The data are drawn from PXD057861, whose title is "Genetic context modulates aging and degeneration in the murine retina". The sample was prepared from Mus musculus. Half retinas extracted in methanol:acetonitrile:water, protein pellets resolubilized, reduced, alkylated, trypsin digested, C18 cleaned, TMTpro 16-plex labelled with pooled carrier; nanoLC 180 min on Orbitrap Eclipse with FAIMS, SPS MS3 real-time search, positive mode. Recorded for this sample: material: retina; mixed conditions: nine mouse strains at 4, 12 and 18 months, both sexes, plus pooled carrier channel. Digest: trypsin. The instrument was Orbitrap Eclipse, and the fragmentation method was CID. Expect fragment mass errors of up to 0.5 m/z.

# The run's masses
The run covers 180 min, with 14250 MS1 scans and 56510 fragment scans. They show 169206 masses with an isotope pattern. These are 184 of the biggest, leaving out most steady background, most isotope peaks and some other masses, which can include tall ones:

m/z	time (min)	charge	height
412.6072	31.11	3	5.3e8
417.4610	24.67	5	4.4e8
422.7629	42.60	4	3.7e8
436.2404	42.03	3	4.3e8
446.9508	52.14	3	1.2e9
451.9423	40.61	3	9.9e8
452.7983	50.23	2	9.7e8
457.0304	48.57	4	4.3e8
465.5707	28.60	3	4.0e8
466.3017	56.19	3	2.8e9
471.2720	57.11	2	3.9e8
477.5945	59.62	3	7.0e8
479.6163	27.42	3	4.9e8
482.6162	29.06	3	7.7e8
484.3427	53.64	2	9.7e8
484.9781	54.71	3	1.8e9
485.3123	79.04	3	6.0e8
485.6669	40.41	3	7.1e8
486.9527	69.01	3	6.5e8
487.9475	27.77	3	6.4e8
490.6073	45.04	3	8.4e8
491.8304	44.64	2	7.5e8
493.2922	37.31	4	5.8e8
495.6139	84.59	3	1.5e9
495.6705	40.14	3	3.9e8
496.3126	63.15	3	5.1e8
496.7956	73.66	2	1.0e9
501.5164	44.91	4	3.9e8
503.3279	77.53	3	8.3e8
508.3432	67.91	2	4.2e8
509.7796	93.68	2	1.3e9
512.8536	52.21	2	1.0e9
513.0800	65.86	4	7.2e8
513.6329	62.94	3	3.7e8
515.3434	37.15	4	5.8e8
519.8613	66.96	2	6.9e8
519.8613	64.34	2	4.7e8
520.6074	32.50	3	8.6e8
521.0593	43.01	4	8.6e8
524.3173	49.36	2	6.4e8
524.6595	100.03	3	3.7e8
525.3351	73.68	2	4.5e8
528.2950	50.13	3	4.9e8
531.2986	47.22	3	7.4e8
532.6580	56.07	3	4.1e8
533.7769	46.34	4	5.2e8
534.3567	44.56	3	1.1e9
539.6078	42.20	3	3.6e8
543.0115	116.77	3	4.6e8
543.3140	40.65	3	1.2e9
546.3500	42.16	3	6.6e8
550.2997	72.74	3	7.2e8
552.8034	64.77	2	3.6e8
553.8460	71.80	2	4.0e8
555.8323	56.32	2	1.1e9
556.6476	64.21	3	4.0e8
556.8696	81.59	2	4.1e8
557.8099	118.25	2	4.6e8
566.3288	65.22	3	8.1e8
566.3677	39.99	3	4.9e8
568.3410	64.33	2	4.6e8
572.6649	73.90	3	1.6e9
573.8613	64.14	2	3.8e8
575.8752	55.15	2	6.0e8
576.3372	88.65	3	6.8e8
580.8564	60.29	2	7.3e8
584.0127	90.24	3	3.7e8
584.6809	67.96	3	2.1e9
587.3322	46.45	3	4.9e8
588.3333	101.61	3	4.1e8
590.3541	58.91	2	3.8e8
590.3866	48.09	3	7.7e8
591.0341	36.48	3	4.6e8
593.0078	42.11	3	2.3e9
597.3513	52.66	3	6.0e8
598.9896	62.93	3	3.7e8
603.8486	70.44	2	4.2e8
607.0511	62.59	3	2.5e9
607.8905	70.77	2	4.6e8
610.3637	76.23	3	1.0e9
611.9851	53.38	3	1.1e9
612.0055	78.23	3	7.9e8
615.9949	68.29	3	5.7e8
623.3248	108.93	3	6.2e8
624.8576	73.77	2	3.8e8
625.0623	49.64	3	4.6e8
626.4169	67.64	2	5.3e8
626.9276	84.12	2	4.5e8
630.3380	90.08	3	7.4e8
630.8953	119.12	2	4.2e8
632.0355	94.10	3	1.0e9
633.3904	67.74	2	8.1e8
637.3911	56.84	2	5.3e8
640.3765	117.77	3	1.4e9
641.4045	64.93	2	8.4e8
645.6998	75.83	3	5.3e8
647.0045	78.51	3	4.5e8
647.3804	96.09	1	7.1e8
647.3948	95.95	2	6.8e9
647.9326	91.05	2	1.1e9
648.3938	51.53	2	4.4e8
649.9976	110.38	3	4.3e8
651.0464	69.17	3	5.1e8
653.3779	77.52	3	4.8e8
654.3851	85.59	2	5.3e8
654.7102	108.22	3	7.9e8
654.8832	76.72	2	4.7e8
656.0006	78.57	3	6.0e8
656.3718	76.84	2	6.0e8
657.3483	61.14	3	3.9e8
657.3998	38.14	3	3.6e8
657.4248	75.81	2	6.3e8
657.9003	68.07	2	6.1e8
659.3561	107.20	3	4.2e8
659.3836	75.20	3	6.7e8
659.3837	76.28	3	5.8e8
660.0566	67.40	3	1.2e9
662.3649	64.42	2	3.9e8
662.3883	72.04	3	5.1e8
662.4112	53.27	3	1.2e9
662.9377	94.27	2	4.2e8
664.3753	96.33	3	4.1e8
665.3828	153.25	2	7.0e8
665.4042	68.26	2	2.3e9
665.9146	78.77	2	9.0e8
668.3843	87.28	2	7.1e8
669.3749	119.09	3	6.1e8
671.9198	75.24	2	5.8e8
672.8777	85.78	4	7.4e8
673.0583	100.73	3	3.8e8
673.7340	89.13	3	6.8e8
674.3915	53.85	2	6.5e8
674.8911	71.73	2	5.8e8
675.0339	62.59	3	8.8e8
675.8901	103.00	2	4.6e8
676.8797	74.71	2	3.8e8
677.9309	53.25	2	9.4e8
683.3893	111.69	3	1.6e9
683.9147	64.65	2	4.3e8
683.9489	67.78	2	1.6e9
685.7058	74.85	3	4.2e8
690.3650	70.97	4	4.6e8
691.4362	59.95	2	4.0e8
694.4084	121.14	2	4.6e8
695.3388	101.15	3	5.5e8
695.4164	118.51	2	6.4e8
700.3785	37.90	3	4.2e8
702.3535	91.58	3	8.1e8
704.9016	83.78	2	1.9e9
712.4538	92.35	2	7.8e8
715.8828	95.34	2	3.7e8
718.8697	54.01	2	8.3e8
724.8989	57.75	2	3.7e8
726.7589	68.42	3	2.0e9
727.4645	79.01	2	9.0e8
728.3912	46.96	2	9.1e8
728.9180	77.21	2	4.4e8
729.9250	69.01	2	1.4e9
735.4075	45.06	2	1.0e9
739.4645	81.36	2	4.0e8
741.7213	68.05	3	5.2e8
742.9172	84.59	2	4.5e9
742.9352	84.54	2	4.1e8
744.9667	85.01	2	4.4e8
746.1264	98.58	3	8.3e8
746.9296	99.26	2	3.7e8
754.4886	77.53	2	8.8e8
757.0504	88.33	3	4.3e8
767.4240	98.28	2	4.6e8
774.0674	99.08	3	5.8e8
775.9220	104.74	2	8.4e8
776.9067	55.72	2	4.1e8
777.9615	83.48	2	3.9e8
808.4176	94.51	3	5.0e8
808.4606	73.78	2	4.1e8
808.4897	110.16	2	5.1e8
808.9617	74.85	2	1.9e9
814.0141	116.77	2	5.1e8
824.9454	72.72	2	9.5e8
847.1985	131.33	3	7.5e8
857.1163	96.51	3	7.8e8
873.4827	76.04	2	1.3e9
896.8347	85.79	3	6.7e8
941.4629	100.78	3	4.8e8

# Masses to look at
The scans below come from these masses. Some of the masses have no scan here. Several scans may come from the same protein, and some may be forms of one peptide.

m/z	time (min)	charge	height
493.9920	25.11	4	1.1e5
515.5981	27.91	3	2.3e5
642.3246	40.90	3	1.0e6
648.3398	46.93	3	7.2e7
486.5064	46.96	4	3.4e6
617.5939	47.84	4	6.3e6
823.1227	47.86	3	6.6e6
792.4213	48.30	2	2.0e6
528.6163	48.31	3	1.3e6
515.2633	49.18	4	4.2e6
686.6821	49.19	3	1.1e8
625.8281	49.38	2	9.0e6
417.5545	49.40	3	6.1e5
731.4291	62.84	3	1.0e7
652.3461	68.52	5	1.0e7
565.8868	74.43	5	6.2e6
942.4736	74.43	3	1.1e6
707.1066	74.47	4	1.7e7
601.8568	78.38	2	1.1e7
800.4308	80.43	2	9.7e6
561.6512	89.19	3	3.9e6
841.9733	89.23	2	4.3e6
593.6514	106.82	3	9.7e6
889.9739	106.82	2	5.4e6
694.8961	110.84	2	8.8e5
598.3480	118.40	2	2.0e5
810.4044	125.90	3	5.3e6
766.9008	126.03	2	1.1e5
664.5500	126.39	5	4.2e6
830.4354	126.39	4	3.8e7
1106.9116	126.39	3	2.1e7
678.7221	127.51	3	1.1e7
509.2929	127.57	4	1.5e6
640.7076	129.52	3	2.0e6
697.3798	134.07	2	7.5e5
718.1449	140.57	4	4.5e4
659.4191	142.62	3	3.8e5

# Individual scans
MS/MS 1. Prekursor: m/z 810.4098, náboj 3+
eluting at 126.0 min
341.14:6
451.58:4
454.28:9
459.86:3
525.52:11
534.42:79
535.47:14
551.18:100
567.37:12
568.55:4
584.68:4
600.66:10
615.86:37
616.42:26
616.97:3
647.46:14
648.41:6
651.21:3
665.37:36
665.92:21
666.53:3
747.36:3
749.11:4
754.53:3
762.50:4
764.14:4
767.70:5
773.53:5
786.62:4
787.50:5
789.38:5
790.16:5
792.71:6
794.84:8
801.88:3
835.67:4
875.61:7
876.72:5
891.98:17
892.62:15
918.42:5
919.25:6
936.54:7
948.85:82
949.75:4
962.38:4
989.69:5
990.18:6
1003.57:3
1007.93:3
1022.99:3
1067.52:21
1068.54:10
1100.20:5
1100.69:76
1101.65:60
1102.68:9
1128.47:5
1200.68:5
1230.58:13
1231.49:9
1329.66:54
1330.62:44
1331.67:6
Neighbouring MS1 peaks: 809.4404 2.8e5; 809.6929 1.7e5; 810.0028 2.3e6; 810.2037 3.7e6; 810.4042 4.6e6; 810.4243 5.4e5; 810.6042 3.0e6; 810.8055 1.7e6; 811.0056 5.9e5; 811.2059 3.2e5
Matched peaks:
- y4, 534.42
- y4 isotope, 535.47
- y9 2+, 551.18
- y10 2+, 600.66
- b8 2+, 615.86
- y5, 647.46
- y5 isotope, 648.41
- b9 2+, 665.37
- y12 2+, 747.36
- b12 2+, 835.67
- y7, 875.61
- y7 isotope, 876.72
- b13 2+, 891.98
- b6-H2O, 918.42
- b6, 936.54
- b14 2+, 948.85
- y8, 1003.57
- b7, 1067.52
- b7 isotope, 1068.54
- y9, 1100.69
- y9 isotope, 1101.65
- b8, 1230.58
- b8 isotope, 1231.49
- b9, 1329.66
- b9 isotope, 1330.62
Match: [TMTpro]-WN[Deamidated]GEGSMYVPQDLLPVYR
Conf.: good
Competing matches: none found

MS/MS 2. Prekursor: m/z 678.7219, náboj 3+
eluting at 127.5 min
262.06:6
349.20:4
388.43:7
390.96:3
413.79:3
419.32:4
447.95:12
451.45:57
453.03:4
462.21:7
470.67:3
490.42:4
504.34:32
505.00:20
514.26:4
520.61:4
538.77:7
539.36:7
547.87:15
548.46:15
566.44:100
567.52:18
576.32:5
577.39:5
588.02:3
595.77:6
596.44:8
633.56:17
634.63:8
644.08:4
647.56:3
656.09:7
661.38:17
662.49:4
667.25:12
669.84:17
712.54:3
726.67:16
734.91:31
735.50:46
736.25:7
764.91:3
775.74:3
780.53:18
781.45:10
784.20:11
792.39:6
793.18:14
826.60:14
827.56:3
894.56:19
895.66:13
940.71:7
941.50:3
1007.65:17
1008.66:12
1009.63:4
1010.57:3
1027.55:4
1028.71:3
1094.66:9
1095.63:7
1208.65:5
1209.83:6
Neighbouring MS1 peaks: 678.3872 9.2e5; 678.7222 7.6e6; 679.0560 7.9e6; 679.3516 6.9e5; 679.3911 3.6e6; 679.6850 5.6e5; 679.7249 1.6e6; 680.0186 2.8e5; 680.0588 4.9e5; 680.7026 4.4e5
Matched peaks:
- y4 2+, 413.79
- b1, 419.32
- b5 2+, 447.95
- y1, 451.45
- b6 2+, 504.34
- b7 2+, 547.87
- y2, 566.44
- y2 isotope, 567.52
- b3, 633.56
- b3 isotope, 634.63
- b10 2+, 734.91
- b4, 780.53
- b4 isotope, 781.45
- y4, 826.60
- y4 isotope, 827.56
- b5, 894.56
- b5 isotope, 895.66
- y5, 940.71
- b6, 1007.65
- b6 isotope, 1008.66
- y6, 1027.55
- y6 isotope, 1028.71
- b7, 1094.66
- b7 isotope, 1095.63
- b8, 1208.65
Match: [TMTpro]-NTLFNLSNFLDK[TMTpro]
Conf.: firm
Competing matches: none found

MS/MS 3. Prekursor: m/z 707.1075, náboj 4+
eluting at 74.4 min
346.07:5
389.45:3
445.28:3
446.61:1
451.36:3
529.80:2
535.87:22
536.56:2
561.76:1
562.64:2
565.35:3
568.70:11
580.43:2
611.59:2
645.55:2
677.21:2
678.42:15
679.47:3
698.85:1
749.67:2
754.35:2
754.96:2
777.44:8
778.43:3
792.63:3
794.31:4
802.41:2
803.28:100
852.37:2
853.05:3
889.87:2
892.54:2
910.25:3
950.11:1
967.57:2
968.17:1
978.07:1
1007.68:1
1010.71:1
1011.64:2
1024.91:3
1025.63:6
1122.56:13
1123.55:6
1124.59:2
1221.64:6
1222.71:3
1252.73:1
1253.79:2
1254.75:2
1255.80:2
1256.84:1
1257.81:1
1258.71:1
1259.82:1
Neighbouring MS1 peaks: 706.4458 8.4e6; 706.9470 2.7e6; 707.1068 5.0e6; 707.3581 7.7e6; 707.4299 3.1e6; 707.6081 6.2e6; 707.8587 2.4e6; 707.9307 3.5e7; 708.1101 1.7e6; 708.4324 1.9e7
Matched peaks:
- y1, 451.36
- y11 3+, 535.87
- b2, 565.35
- y12 3+ or y7 2+, 568.70
- b3, 678.42
- b3 isotope, 679.47
- b4, 777.44
- b4 isotope, 778.43
- y11 2+, 803.28
- y13 2+, 910.25
- y15 2+, 1024.91
- b7, 1122.56
- b8, 1221.64
- b8 isotope, 1222.71
Match: [TMTpro]-MEIVDDDVPSFHAHGYQEK[TMTpro]
Conf.: firm
Competing matches: none found

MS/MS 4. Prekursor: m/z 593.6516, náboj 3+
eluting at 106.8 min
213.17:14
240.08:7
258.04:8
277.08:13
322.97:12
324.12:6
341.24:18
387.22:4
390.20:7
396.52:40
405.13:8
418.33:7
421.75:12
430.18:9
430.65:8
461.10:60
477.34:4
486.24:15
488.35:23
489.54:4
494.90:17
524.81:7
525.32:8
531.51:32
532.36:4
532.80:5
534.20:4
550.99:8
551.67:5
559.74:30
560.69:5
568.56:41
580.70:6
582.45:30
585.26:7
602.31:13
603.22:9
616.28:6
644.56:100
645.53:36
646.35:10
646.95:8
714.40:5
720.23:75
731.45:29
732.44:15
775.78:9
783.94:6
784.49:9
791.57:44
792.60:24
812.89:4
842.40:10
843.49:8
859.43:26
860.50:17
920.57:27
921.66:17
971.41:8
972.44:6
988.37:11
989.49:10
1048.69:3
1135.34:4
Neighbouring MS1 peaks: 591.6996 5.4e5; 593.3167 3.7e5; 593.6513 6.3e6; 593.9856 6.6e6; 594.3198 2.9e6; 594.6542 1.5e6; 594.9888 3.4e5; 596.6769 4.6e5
Matched peaks:
- y2, 213.17
- b3 2+, 322.97
- y3, 341.24
- b4 2+, 396.52
- b1, 418.33
- y7 2+, 430.18
- b5 2+, 461.10
- y4, 488.35
- y4 isotope, 489.54
- y8 2+, 494.90
- b6 2+, 524.81
- b2, 531.51
- b2 isotope, 532.36
- y9 2+, 568.56
- y5-NH3, 585.26
- y5, 602.31
- b3, 644.56
- b3 isotope, 645.53
- y6-NH3, 714.40
- b9 2+, 720.23
- y6, 731.45
- y6 isotope, 732.44
- b10 2+, 783.94
- b4, 791.57
- b4 isotope, 792.60
- y7-NH3, 842.40
- y7, 859.43
- y7 isotope, 860.50
- b5, 920.57
- b5 isotope, 921.66
- y8-NH3, 971.41
- y8-NH3 isotope, 972.44
- y8, 988.37
- b6, 1048.69
Match: [TMTpro]-IIIFEQENFQGH
Conf.: firm
Competing matches: none found

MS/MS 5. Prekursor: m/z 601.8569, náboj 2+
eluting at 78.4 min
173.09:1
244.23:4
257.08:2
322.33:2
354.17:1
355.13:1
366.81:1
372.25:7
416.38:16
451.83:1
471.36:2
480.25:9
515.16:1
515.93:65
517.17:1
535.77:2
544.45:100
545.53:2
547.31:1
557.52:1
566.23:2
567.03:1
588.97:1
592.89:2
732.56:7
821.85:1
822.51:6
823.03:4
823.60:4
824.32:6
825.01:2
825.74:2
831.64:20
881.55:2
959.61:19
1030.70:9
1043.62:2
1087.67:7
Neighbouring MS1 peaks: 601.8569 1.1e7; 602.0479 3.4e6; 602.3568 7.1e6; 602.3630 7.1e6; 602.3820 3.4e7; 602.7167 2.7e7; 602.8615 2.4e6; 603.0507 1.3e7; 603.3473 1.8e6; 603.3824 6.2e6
Matched peaks:
- y3, 244.23
- y4, 372.25
- b2-NH3 or b6 2+, 416.38
- y5, 471.36
- b5, 732.56
- b6, 831.64
- b7, 959.61
- b8, 1030.70
- b9, 1087.67
Match: [TMTpro]-AGSVLVQAGP
Conf.: firm
Competing matches: none found

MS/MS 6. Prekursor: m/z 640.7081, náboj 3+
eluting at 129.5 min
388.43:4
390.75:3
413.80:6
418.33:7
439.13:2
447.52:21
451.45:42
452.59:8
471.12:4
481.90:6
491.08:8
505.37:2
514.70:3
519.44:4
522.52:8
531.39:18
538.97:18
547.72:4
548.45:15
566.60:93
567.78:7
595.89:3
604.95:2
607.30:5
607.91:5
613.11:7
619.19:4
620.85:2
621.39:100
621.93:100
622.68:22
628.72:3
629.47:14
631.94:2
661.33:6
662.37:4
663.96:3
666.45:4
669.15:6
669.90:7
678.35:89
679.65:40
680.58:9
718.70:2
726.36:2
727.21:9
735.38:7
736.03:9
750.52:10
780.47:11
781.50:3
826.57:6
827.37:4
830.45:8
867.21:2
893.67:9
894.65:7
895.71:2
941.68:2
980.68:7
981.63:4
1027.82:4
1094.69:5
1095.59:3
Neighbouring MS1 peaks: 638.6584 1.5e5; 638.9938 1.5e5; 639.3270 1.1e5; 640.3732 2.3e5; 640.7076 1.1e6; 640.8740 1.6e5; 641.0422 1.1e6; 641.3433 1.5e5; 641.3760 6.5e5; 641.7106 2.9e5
Against scan 2, the neutral mass is about 114.04 Da lighter. Recurring here: scan 2's y1, y2, y4 and y6. Shifted by that mass, divided by the ion's charge: that scan's b3 to 519.44 (b2 here), b4 to 666.45 (b3 here), b5 to 780.47 (b4 here), b6 to 893.67 (b5 here), b6 2+ to 447.52 (b5 2+ here).
Matched peaks:
- b5 2+, 447.52
- y1, 451.45
- y1 isotope, 452.59
- y5 2+, 471.12
- b2, 519.44
- b7-H2O 2+, 538.97
- y2, 566.60
- y2 isotope, 567.78
- b8 2+, 621.39
- b3, 666.45
- b9 2+, 678.35
- y3, 679.65
- y3 isotope, 680.58
- b4, 780.47
- b4 isotope, 781.50
- y4, 826.57
- b5, 893.67
- b6, 980.68
- b6 isotope, 981.63
- y6, 1027.82
- b7, 1094.69
- b7 isotope, 1095.59
Match: [TMTpro]-TLFNLSNFLDK[TMTpro]
Conf.: firm
Competing matches: none found

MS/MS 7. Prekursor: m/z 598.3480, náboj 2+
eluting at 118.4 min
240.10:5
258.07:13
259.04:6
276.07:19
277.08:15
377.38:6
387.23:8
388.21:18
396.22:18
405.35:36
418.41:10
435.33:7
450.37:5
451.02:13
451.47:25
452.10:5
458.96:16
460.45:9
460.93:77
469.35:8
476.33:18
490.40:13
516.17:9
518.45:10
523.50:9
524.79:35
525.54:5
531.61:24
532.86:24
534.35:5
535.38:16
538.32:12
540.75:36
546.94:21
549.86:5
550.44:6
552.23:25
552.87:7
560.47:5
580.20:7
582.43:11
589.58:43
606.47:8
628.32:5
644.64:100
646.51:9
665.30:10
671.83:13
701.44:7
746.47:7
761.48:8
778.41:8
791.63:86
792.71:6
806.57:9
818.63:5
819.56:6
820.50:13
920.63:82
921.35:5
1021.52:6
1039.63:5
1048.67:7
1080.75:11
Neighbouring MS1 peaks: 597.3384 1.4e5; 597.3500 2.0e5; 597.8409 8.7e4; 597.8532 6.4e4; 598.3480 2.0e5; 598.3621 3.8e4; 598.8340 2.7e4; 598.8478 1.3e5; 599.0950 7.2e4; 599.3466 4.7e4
Compared with scan 4, this peptide measures about 583.25 Da lighter. Recurring here: scan 4's b1, b2, b3, b4, b5 and b6. Moved by the same mass: that scan's y7 to 276.07 (y2 here), y8 to 405.35 (y3 here).
Matched peaks:
- y2, 276.07
- y3-H2O, 387.23
- y3-NH3, 388.21
- y3, 405.35
- b1, 418.41
- b2, 531.61
- y4-H2O, 534.35
- y4-NH3, 535.38
- y4, 552.23
- p-H2O 2+, 589.58
- b3, 644.64
- y5, 665.30
- y6-NH3, 761.48
- y6, 778.41
- b4, 791.63
- b4 isotope, 792.71
- b5, 920.63
- b6, 1048.67
Match: [TMTpro]-IIIFEQE
Conf.: firm
Competing matches: none found

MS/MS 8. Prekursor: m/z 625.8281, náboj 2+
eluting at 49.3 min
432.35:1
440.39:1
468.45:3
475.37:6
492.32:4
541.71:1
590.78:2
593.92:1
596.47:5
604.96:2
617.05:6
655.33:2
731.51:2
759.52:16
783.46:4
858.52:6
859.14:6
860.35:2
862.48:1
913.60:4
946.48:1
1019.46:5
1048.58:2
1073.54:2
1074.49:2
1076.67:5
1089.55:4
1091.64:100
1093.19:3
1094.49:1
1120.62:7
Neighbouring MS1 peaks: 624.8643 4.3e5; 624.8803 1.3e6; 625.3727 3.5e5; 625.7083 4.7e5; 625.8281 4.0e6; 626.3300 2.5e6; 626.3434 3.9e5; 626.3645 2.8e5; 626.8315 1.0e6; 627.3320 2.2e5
Matched peaks:
- a1, 440.39
- b1, 468.45
- y4-NH3, 475.37
- y4, 492.32
- b2, 596.47
- p-H2O 2+, 617.05
- y5, 655.33
- a3, 731.51
- b3, 759.52
- y6, 783.46
- b5, 913.60
- b6, 1076.67
Match: [TMTpro]-YQYPGYR
Conf.: firm
Competing matches: none found

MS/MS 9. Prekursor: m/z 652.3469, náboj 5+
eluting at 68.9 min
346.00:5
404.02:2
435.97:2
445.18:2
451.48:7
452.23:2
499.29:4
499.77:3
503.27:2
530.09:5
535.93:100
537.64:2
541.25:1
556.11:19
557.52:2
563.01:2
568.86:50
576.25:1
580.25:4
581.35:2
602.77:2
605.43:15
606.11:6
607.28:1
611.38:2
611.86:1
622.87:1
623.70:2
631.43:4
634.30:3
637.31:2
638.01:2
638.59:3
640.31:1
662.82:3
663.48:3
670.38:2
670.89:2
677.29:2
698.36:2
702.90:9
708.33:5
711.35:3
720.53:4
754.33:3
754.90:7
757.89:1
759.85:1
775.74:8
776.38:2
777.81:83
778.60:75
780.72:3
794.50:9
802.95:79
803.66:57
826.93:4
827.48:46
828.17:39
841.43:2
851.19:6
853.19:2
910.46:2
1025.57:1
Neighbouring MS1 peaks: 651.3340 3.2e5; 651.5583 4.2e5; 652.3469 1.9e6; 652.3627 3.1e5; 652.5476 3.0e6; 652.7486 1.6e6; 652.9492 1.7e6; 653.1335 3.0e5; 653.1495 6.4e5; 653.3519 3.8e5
Matched peaks:
- b3 2+, 499.29
- y11 3+, 535.93
- b4 2+, 556.11
- y12 3+ or y7 2+, 568.86
- y2, 580.25
- y2 isotope, 581.35
- b5 2+, 605.43
- y8 2+, 637.31
- b6 2+, 662.82
- y3, 708.33
- b7 2+, 720.53
- b8 2+ or b15 3+, 777.81
- y11 2+, 802.95
- b9 2+, 827.48
Match: [TMTpro]-K[TMTpro]MEIVDDDVPSFHAHGYQEK[TMTpro]
Conf.: firm
Competing matches: none found

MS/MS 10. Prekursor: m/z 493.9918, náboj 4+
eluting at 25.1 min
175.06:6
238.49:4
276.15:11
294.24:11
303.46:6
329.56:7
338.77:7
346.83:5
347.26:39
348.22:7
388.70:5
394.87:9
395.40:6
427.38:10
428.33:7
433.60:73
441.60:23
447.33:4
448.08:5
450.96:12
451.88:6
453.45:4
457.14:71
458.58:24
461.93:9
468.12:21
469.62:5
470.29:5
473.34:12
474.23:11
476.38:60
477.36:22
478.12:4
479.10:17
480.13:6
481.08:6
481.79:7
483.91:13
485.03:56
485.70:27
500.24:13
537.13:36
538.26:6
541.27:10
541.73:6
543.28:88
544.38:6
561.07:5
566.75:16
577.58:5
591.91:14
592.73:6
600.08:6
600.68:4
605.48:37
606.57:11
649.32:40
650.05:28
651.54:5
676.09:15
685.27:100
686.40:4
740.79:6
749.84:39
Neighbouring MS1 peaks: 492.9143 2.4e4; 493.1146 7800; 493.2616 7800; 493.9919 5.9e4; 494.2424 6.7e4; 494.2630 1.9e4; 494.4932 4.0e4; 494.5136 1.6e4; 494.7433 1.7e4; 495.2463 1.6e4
Matched peaks:
- y1, 175.06
- y2, 276.15
- y3, 347.26
- b8 3+ or a1, 433.60
- b9 3+, 457.14
- y4, 476.38
- y4 isotope, 477.36
- b10 3+, 500.24
- b6 2+ or b2-NH3, 541.27
- b11 3+, 543.28
- b7 2+, 591.91
- y5, 605.48
- y5 isotope, 606.57
- b8 2+, 649.32
- b9 2+, 685.27
- b10 2+, 749.84
Match: [TMTpro]-RPHC[Carbamidomethyl]PETDAEEATR
Conf.: firm
Competing matches: none found

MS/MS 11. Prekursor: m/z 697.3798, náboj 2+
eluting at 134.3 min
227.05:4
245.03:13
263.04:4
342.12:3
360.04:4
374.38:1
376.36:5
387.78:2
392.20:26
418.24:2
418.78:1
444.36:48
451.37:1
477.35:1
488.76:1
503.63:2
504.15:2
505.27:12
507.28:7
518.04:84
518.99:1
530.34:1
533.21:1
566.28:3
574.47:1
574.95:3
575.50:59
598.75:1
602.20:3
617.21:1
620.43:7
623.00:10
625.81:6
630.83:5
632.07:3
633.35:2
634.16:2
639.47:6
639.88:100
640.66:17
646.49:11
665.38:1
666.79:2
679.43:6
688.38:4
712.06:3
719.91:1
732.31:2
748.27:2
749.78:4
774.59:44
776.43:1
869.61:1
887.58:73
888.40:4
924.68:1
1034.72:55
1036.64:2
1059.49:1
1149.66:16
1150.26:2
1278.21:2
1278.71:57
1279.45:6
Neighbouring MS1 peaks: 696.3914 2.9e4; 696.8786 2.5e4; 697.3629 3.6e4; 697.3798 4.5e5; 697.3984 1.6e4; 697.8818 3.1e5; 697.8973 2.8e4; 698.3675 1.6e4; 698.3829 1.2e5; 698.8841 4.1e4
Matched peaks:
- y2, 245.03
- y3-H2O, 342.12
- b1, 418.24
- a2, 505.27
- y4, 507.28
- y5-H2O, 602.20
- y5, 620.43
- b3, 646.49
- p-H2O 2+, 688.38
- b4, 774.59
- b5, 887.58
- b5 isotope, 888.40
- b6, 1034.72
- b7, 1149.66
- b8, 1278.71
Match: [TMTpro]-LDLQLFDEP
Conf.: firm
Competing matches: none found

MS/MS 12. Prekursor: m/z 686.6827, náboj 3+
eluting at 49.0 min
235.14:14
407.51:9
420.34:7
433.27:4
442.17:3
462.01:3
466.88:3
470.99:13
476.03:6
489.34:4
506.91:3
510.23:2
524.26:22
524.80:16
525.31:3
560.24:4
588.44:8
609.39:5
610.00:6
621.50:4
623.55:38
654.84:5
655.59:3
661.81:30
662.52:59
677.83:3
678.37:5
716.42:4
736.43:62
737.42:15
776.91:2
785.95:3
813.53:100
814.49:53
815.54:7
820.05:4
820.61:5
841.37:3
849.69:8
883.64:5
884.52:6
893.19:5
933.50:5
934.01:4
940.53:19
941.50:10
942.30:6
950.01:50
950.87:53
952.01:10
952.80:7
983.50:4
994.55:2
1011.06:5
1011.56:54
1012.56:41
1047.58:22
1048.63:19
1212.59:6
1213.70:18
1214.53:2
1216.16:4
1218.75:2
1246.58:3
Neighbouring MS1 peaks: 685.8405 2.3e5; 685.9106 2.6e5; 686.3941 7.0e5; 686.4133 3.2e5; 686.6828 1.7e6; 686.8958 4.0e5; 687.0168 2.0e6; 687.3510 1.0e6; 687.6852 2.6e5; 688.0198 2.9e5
Matched peaks:
- y7 2+, 407.51
- b1, 420.34
- b6 2+, 470.99
- y8 2+, 476.03
- y4, 489.34
- y9 2+, 524.26
- y5, 588.44
- b3, 621.50
- b9 2+, 623.55
- y12 2+, 661.81
- y6, 716.42
- b4, 736.43
- b4 isotope, 737.42
- y7, 813.53
- y7 isotope, 814.49
- y15 2+, 820.05
- b13 2+, 849.69
- b14 2+, 893.19
- b6, 940.53
- b6 isotope, 941.50
- b7-NH3, 994.55
- b7, 1011.56
- b7 isotope, 1012.56
- y9, 1047.58
Match: [TMTpro]-DNSDFGAPHPQVQSVR
Conf.: firm
Competing matches: none found

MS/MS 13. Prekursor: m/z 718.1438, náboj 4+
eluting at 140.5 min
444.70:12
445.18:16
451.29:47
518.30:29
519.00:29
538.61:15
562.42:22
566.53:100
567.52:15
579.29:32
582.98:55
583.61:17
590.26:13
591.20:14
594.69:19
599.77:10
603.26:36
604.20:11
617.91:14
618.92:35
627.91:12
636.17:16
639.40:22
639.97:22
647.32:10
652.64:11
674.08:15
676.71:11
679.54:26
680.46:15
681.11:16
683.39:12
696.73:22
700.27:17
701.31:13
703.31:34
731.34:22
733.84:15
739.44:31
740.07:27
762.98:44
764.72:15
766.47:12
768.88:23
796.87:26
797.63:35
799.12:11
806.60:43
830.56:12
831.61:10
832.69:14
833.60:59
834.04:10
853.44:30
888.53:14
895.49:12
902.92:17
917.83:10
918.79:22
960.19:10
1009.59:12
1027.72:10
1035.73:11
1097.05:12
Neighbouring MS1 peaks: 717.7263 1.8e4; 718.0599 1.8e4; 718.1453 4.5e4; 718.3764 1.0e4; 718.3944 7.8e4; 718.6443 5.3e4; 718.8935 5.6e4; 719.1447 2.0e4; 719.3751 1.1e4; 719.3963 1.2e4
Matched peaks:
- y1, 451.29
- a3, 562.42
- y2, 566.53
- y2 isotope, 567.52
- y3, 679.54
- y3 isotope, 680.46
- b4, 703.31
- y11 2+, 739.44
- y4, 766.47
- y12 2+, 796.87
- y13 2+, 853.44
- b6, 888.53
- y6, 1009.59
- b7, 1035.73
Match: [TMTpro]-TALLQGFELDPSNLGGWSLDK[TMTpro]
Conf.: firm
Competing matches: none found

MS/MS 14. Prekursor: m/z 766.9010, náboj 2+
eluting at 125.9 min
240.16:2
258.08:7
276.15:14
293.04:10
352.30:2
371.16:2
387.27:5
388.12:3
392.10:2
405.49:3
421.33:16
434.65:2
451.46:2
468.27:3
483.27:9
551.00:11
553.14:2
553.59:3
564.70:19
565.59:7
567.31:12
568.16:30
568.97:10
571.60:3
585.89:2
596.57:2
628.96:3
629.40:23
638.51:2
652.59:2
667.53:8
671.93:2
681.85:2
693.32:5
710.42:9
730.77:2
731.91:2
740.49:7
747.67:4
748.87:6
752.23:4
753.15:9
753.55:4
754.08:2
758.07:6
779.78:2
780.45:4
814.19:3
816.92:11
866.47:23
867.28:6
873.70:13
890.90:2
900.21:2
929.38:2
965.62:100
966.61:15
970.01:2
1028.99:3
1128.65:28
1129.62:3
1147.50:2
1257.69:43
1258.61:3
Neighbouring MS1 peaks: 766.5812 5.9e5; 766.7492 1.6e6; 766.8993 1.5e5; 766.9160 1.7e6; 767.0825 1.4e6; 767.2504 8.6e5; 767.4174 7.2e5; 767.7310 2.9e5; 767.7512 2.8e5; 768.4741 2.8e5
Matched peaks:
- y2-H2O, 258.08
- y2, 276.15
- b1, 468.27
- b2, 567.31
- y4, 568.16
- y4 isotope, 568.97
- b3, 753.55
- p-H2O 2+, 758.07
- y6, 780.45
- b4, 866.47
- b4 isotope, 867.28
- b5, 965.62
- b6, 1128.65
- b6 isotope, 1129.62
- b7, 1257.69
- b7 isotope, 1258.61
Match: [TMTpro]-YVWLVYEQE
Conf.: firm
Competing matches: none found

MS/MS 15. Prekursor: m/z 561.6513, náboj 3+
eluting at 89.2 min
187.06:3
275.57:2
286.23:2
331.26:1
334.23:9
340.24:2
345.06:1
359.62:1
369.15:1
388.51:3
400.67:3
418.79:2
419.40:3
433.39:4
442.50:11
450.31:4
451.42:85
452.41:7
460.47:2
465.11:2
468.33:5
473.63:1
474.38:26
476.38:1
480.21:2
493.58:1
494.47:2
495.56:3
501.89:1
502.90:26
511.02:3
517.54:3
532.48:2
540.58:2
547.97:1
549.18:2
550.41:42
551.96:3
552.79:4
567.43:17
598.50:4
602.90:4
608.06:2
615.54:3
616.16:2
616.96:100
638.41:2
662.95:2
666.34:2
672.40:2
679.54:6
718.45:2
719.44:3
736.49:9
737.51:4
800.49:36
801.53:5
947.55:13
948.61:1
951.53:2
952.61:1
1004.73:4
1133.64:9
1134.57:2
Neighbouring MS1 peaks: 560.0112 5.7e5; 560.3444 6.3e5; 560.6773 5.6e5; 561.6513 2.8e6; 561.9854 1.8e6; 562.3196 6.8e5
Matched peaks:
- b4 2+, 400.67
- y5 2+, 442.50
- y1, 451.42
- y1 isotope, 452.41
- b1, 468.33
- b5 2+, 474.38
- b6 2+, 502.90
- y2, 550.41
- b7 2+, 567.43
- b2, 615.54
- b8 2+, 616.96
- b3, 672.40
- y3, 679.54
- y4-NH3, 719.44
- y4, 736.49
- y4 isotope, 737.51
- b4, 800.49
- b4 isotope, 801.53
- b5, 947.55
- b5 isotope, 948.61
- b7, 1133.64
- b7 isotope, 1134.57
Match: [TMTpro]-YFGQFGEVK[TMTpro]
Conf.: firm
Competing matches: none found

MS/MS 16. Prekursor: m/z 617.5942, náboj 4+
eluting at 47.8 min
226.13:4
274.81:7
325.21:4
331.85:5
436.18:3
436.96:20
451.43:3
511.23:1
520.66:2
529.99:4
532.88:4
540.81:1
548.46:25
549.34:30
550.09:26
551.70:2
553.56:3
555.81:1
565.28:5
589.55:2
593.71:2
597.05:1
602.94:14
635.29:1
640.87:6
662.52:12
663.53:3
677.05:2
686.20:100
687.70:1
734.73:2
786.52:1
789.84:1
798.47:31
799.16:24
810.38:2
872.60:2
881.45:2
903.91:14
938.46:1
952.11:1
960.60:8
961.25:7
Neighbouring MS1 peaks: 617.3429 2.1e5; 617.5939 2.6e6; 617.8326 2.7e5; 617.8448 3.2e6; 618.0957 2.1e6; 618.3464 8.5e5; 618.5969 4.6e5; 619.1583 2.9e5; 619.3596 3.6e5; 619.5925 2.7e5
Matched peaks:
- y2 2+, 274.81
- y3 2+, 331.85
- y5 2+, 436.96
- y1, 451.43
- y9 3+, 529.99
- y2, 548.46
- y7 2+, 549.34
- b14 3+, 602.94
- y3, 662.52
- y3 isotope, 663.53
- b10 2+, 686.20
- b12 2+, 798.47
- y5, 872.60
- b8, 881.45
- b14 2+, 903.91
- b9, 938.46
- b15 2+, 960.60
Match: [Acetyl]-ASDHQTQAGK[TMTpro]PQPLNPK[TMTpro]
Conf.: firm
Competing matches: none found

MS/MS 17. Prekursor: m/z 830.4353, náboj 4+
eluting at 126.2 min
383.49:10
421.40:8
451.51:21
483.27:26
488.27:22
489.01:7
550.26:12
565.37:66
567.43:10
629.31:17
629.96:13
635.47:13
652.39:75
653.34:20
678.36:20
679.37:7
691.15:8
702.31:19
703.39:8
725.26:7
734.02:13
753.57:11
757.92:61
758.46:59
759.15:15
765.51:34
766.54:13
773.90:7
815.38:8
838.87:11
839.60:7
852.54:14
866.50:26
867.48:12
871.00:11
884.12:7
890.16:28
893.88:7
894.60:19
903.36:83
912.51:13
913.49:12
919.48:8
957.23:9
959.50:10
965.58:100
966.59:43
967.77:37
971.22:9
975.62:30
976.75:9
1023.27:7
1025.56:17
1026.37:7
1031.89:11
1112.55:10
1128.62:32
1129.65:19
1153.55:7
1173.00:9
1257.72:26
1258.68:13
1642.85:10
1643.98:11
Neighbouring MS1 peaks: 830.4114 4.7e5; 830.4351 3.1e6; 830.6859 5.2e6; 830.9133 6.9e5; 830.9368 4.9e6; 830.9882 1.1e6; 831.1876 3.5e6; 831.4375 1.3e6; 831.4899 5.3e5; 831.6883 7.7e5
Relative to scan 14, the neutral mass is about 1785.92 Da heavier. The peaks in common include that scan's b2, b3, b4, b5, b6 and b7.
Matched peaks:
- y4 2+, 383.49
- b5 2+, 483.27
- y6 2+, 488.27
- y2, 565.37
- b2, 567.43
- b7 2+, 629.31
- y3-NH3, 635.47
- y3, 652.39
- y3 isotope, 653.34
- y10 2+, 734.02
- b3, 753.57
- b9 2+, 757.92
- y4, 765.51
- y4 isotope, 766.54
- y12 2+, 838.87
- b4, 866.50
- b4 isotope, 867.48
- y13-H2O 2+, 893.88
- y13 2+, 903.36
- b5, 965.58
- b5 isotope, 966.59
- y6, 975.62
- y6 isotope, 976.75
- y15 2+, 1031.89
- b6, 1128.62
- b6 isotope, 1129.65
- b16 2+, 1173.00
- b7, 1257.72
- b7 isotope, 1258.68
- b10, 1642.85
- b10 isotope, 1643.98
Match: [TMTpro]-YVWLVYEQEQPLSC[Carbamidomethyl]DEPILSNK[TMTpro]
Conf.: firm
Competing matches: none found

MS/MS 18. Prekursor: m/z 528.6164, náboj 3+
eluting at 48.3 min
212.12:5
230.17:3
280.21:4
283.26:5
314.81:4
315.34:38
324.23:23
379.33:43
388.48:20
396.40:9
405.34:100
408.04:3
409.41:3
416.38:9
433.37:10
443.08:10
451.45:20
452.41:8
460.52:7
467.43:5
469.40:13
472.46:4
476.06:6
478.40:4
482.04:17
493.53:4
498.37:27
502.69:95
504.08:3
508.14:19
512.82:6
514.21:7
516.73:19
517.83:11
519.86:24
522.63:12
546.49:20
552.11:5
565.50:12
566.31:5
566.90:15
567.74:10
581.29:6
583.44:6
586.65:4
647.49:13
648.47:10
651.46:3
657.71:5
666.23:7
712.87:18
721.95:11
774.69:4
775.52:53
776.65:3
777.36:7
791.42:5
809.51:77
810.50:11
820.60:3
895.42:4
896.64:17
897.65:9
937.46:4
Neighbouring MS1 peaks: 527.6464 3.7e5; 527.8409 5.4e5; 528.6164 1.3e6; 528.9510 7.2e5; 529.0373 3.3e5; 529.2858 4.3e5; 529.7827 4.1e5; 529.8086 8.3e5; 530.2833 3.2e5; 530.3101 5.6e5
Matched peaks:
- b4 2+, 388.48
- y7-H2O 2+, 396.40
- y7 2+ or a1, 405.34
- b1, 433.37
- y8 2+, 469.40
- y9 2+, 519.86
- b2, 546.49
- b7 2+, 552.11
- y5, 583.44
- b3, 647.49
- b4, 775.52
- b4 isotope, 776.65
- y7, 809.51
- y7 isotope, 810.50
- y8, 937.46
Match: [TMTpro]-QLTQPETSYGR
Conf.: firm
Competing matches: none found

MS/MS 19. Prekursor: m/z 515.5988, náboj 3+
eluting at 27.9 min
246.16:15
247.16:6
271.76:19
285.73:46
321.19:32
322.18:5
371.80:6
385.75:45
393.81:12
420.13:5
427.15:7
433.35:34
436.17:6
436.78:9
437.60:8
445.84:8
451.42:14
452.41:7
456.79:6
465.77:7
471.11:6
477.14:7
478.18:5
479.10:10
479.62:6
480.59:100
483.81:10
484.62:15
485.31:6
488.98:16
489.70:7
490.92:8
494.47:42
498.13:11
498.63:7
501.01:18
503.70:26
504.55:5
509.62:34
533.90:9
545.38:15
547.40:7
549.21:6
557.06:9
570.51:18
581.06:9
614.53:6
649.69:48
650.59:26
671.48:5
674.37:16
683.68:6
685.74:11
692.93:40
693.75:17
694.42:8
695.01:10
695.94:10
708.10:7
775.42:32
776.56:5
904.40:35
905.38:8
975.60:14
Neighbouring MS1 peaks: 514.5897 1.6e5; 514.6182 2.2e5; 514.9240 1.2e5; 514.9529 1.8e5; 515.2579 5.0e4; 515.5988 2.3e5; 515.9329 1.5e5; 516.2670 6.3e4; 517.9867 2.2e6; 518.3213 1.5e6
Matched peaks:
- b2 2+, 285.73
- b3 2+, 321.19
- b4 2+, 385.75
- b1, 433.35
- b6 2+, 501.01
- p-H2O 3+, 509.62
- y4, 545.38
- y9 2+, 557.06
- b2, 570.51
- b7 2+, 581.06
- y5, 674.37
- y6, 775.42
- y6 isotope, 776.56
- y7, 904.40
- y7 isotope, 905.38
- y8, 975.60
Match: [TMTpro]-QHAETEC[Carbamidomethyl]PLR
Conf.: firm
Competing matches: none found

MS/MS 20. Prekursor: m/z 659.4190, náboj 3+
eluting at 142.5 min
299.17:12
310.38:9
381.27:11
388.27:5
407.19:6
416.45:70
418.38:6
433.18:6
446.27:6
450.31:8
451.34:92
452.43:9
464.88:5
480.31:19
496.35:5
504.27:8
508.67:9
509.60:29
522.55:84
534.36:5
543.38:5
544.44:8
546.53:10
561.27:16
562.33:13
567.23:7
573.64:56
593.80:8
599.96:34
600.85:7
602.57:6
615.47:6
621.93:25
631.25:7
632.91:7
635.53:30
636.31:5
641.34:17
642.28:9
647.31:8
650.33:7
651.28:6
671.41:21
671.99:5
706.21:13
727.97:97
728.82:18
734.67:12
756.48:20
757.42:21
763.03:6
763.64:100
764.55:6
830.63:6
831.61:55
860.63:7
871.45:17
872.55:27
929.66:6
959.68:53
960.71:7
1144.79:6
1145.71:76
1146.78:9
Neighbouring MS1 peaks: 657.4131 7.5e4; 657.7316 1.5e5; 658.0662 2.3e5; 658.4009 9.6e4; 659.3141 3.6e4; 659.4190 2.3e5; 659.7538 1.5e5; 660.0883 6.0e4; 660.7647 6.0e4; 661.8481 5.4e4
Matched peaks:
- y5 2+, 416.45
- b1, 418.38
- y1, 451.34
- y1 isotope, 452.43
- b6 2+, 480.31
- y6 2+, 509.60
- y2, 522.55
- b7 2+, 573.64
- b8 2+, 621.93
- y3, 635.53
- b9 2+, 671.41
- b10 2+, 727.97
- y4, 734.67
- b11 2+, 763.64
- y5, 831.61
- b5, 860.63
- b6, 959.68
- b6 isotope, 960.71
- b7, 1145.71
- b7 isotope, 1146.78
Match: [TMTpro]-ILTDIVWPVIAK[TMTpro]
Conf.: firm
Competing matches: none found

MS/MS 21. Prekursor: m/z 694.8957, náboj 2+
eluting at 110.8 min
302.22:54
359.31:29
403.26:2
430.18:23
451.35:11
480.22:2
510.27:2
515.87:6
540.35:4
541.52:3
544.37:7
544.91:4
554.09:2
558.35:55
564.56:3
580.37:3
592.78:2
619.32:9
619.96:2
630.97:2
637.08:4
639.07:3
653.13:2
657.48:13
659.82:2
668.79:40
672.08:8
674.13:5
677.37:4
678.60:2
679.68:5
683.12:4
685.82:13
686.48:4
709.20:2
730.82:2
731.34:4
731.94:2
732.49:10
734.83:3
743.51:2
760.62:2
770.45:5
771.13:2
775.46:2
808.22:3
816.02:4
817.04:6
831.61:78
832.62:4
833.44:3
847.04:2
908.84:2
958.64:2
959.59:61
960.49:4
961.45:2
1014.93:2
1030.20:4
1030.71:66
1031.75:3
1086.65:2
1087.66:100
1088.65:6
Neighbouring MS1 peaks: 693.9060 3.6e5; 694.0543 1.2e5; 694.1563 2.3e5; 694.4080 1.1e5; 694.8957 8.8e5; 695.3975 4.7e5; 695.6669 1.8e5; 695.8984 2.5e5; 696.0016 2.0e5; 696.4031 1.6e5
Against scan 5, this peptide measures about 186.08 Da heavier. Shared peaks include that scan's b5, b6, b7, b8 and b9. Shifted by that mass: that scan's y3 to 430.18 (y4 here), y4 to 558.35 (y5 here), y5 to 657.48 (y6 here).
Matched peaks:
- y2, 302.22
- y3, 359.31
- y4, 430.18
- y5-H2O, 540.35
- y5, 558.35
- b4, 619.32
- y6, 657.48
- p-H2O 2+, 685.82
- b5, 732.49
- y7, 770.45
- b6, 831.61
- b6 isotope, 832.62
- b7, 959.59
- b7 isotope, 960.49
- b8, 1030.71
- b8 isotope, 1031.75
- b9, 1087.66
- b9 isotope, 1088.65
Match: [TMTpro]-AGSVLVQAGPW
Conf.: firm
Competing matches: none found

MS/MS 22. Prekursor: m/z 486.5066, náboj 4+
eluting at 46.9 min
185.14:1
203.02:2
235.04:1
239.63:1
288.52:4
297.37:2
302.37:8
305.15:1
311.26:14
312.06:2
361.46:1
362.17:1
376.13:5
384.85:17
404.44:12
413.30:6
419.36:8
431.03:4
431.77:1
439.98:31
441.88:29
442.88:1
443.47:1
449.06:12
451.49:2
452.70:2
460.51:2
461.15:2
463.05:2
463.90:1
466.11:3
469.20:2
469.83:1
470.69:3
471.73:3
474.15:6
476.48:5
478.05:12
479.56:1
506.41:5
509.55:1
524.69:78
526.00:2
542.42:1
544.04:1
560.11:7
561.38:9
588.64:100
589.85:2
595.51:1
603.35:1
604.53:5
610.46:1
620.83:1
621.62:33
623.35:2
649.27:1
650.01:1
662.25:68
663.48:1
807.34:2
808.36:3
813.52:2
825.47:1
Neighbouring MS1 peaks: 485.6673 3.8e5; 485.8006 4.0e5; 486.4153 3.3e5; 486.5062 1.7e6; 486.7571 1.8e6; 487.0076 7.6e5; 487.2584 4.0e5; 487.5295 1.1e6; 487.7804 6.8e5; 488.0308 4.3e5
Relative to scan 12, the neutral mass is about 115.03 Da lighter. Shared peaks include scan 12's y7, y9 2+ and y12 2+. Shifted by that mass: that scan's b3 to 506.41 (b2 here), b4 to 621.62 (b3 here).
Matched peaks:
- b3 2+, 311.26
- b4 2+, 384.85
- b1, 419.36
- y12 3+, 441.88
- b6 2+, 449.06
- b2, 506.41
- y9 2+, 524.69
- y10 2+, 560.11
- y5 or y11 2+, 588.64
- b3-NH3, 604.53
- b3, 621.62
- y12 2+, 662.25
- y7, 813.52
Match: [TMTpro]-NSDFGAPHPQVQSVR
Conf.: firm
Competing matches: none found

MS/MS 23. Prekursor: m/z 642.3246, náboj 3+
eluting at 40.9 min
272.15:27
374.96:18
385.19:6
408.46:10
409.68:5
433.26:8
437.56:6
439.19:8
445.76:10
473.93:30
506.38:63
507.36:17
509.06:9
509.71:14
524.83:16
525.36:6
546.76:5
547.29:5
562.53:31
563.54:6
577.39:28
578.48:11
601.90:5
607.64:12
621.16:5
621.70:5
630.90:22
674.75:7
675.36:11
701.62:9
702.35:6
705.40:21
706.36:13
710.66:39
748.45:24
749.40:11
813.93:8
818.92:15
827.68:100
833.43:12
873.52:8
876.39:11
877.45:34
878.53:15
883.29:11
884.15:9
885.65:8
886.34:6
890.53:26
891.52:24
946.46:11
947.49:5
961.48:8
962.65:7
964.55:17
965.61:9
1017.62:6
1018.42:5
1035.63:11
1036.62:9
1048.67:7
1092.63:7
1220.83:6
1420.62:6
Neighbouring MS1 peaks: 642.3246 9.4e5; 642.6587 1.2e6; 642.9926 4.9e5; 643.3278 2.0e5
Matched peaks:
- y2, 272.15
- b3 2+, 374.96
- b1, 433.26
- y8 2+, 445.76
- y4, 506.38
- y4 isotope, 507.36
- y10 2+, 524.83
- b7 2+, 546.76
- b2, 562.53
- b2 isotope, 563.54
- y5, 577.39
- y5 isotope, 578.48
- b8-H2O 2+, 601.90
- b9 2+, 674.75
- b10-H2O 2+, 701.62
- y6, 705.40
- y6 isotope, 706.36
- b10 2+, 710.66
- b3, 748.45
- b3 isotope, 749.40
- b12 2+, 827.68
- y7, 833.43
- y8-NH3, 873.52
- b13 2+, 876.39
- b4, 877.45
- b4 isotope, 878.53
- y8, 890.53
- b5-H2O, 946.46
- y9, 961.48
- b5, 964.55
- b5 isotope, 965.61
- b6-H2O, 1017.62
- b6, 1035.63
- b6 isotope, 1036.62
- y10, 1048.67
- b7, 1092.63
- b8, 1220.83
Match: [TMTpro]-QEWESAGQQAPHPR
Conf.: firm
Competing matches: none found

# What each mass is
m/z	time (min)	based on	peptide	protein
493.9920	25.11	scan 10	[TMTpro]-RPHC[Carbamidomethyl]PETDAEEATR	Gtf3c1
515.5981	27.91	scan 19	[TMTpro]-QHAETEC[Carbamidomethyl]PLR	Trafd1
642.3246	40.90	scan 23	[TMTpro]-QEWESAGQQAPHPR	Dbnl
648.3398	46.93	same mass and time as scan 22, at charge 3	[TMTpro]-NSDFGAPHPQVQSVR	Crybb2
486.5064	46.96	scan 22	[TMTpro]-NSDFGAPHPQVQSVR	Crybb2
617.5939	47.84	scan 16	[Acetyl]-ASDHQTQAGK[TMTpro]PQPLNPK[TMTpro]	Crybb2
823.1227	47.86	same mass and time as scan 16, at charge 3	[Acetyl]-ASDHQTQAGK[TMTpro]PQPLNPK[TMTpro]	Crybb2
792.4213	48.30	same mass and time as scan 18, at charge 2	[TMTpro]-QLTQPETSYGR	Dbnl
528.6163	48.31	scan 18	[TMTpro]-QLTQPETSYGR	Dbnl
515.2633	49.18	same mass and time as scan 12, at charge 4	[TMTpro]-DNSDFGAPHPQVQSVR	Crybb2
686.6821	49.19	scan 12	[TMTpro]-DNSDFGAPHPQVQSVR	Crybb2
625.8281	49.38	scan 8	[TMTpro]-YQYPGYR	Crybb2 (or a close relative)
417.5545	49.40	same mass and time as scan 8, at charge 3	[TMTpro]-YQYPGYR	Crybb2 (or a close relative)
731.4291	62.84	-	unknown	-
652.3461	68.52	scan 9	[TMTpro]-K[TMTpro]MEIVDDDVPSFHAHGYQEK[TMTpro]	Crybb2
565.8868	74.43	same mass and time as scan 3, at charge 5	[TMTpro]-MEIVDDDVPSFHAHGYQEK[TMTpro]	Crybb2
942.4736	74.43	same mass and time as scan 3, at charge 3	[TMTpro]-MEIVDDDVPSFHAHGYQEK[TMTpro]	Crybb2
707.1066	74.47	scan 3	[TMTpro]-MEIVDDDVPSFHAHGYQEK[TMTpro]	Crybb2
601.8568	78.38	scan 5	[TMTpro]-AGSVLVQAGP	Crybb2
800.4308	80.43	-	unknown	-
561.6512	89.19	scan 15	[TMTpro]-YFGQFGEVK[TMTpro]	Msi1
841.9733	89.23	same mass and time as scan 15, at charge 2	[TMTpro]-YFGQFGEVK[TMTpro]	Msi1
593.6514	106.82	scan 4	[TMTpro]-IIIFEQENFQGH	Crybb2
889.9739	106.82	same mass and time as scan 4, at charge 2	[TMTpro]-IIIFEQENFQGH	Crybb2
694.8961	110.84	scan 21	[TMTpro]-AGSVLVQAGPW	Crybb2
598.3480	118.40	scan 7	[TMTpro]-IIIFEQE	Crybb2
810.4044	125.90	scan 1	[TMTpro]-WN[Deamidated]GEGSMYVPQDLLPVYR	Pdxk
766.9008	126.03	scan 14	[TMTpro]-YVWLVYEQE	Pebp1
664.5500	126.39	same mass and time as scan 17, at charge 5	[TMTpro]-YVWLVYEQEQPLSC[Carbamidomethyl]DEPILSNK[TMTpro]	Pebp1
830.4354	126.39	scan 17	[TMTpro]-YVWLVYEQEQPLSC[Carbamidomethyl]DEPILSNK[TMTpro]	Pebp1
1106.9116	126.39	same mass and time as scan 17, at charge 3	[TMTpro]-YVWLVYEQEQPLSC[Carbamidomethyl]DEPILSNK[TMTpro]	Pebp1
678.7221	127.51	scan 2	[TMTpro]-NTLFNLSNFLDK[TMTpro]	Snap91 (or a close relative)
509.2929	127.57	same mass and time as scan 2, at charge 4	[TMTpro]-NTLFNLSNFLDK[TMTpro]	Snap91 (or a close relative)
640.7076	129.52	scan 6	[TMTpro]-TLFNLSNFLDK[TMTpro]	Snap91 (or a close relative)
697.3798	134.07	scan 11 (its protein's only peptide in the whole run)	[TMTpro]-LDLQLFDEP	Itsn1 (rests on one peptide)
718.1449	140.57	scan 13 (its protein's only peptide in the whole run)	[TMTpro]-TALLQGFELDPSNLGGWSLDK[TMTpro]	Tenm2 (rests on one peptide)
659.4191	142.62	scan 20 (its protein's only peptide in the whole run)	[TMTpro]-ILTDIVWPVIAK[TMTpro]	Coasy (rests on one peptide)

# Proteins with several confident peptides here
- Scans 2 and 6: 2 peptides of Clathrin coat assembly protein AP180 (Snap91, Q61548). These scans cover residues 101-112 of its 901 residues. Each could also come from a close relative.
- Scans 3, 4, 5, 7, 8, 9, 12, 16, 21 and 22: 10 peptides of Beta-crystallin B2 (Crybb2, P62696). These scans cover residues 2-30, 49-59, 121-140, 154-160 and 173-188 of its 205 residues. 1 of the peptides could also come from a close relative.
- Scans 14 and 17: 2 peptides of Phosphatidylethanolamine-binding protein 1 (Pebp1, P70296). These scans cover residues 120-141 of its 187 residues.
- Scans 18 and 23: 2 peptides of Drebrin-like protein (Dbnl, Q62418). These scans cover residues 253-266 and 297-307 of its 436 residues.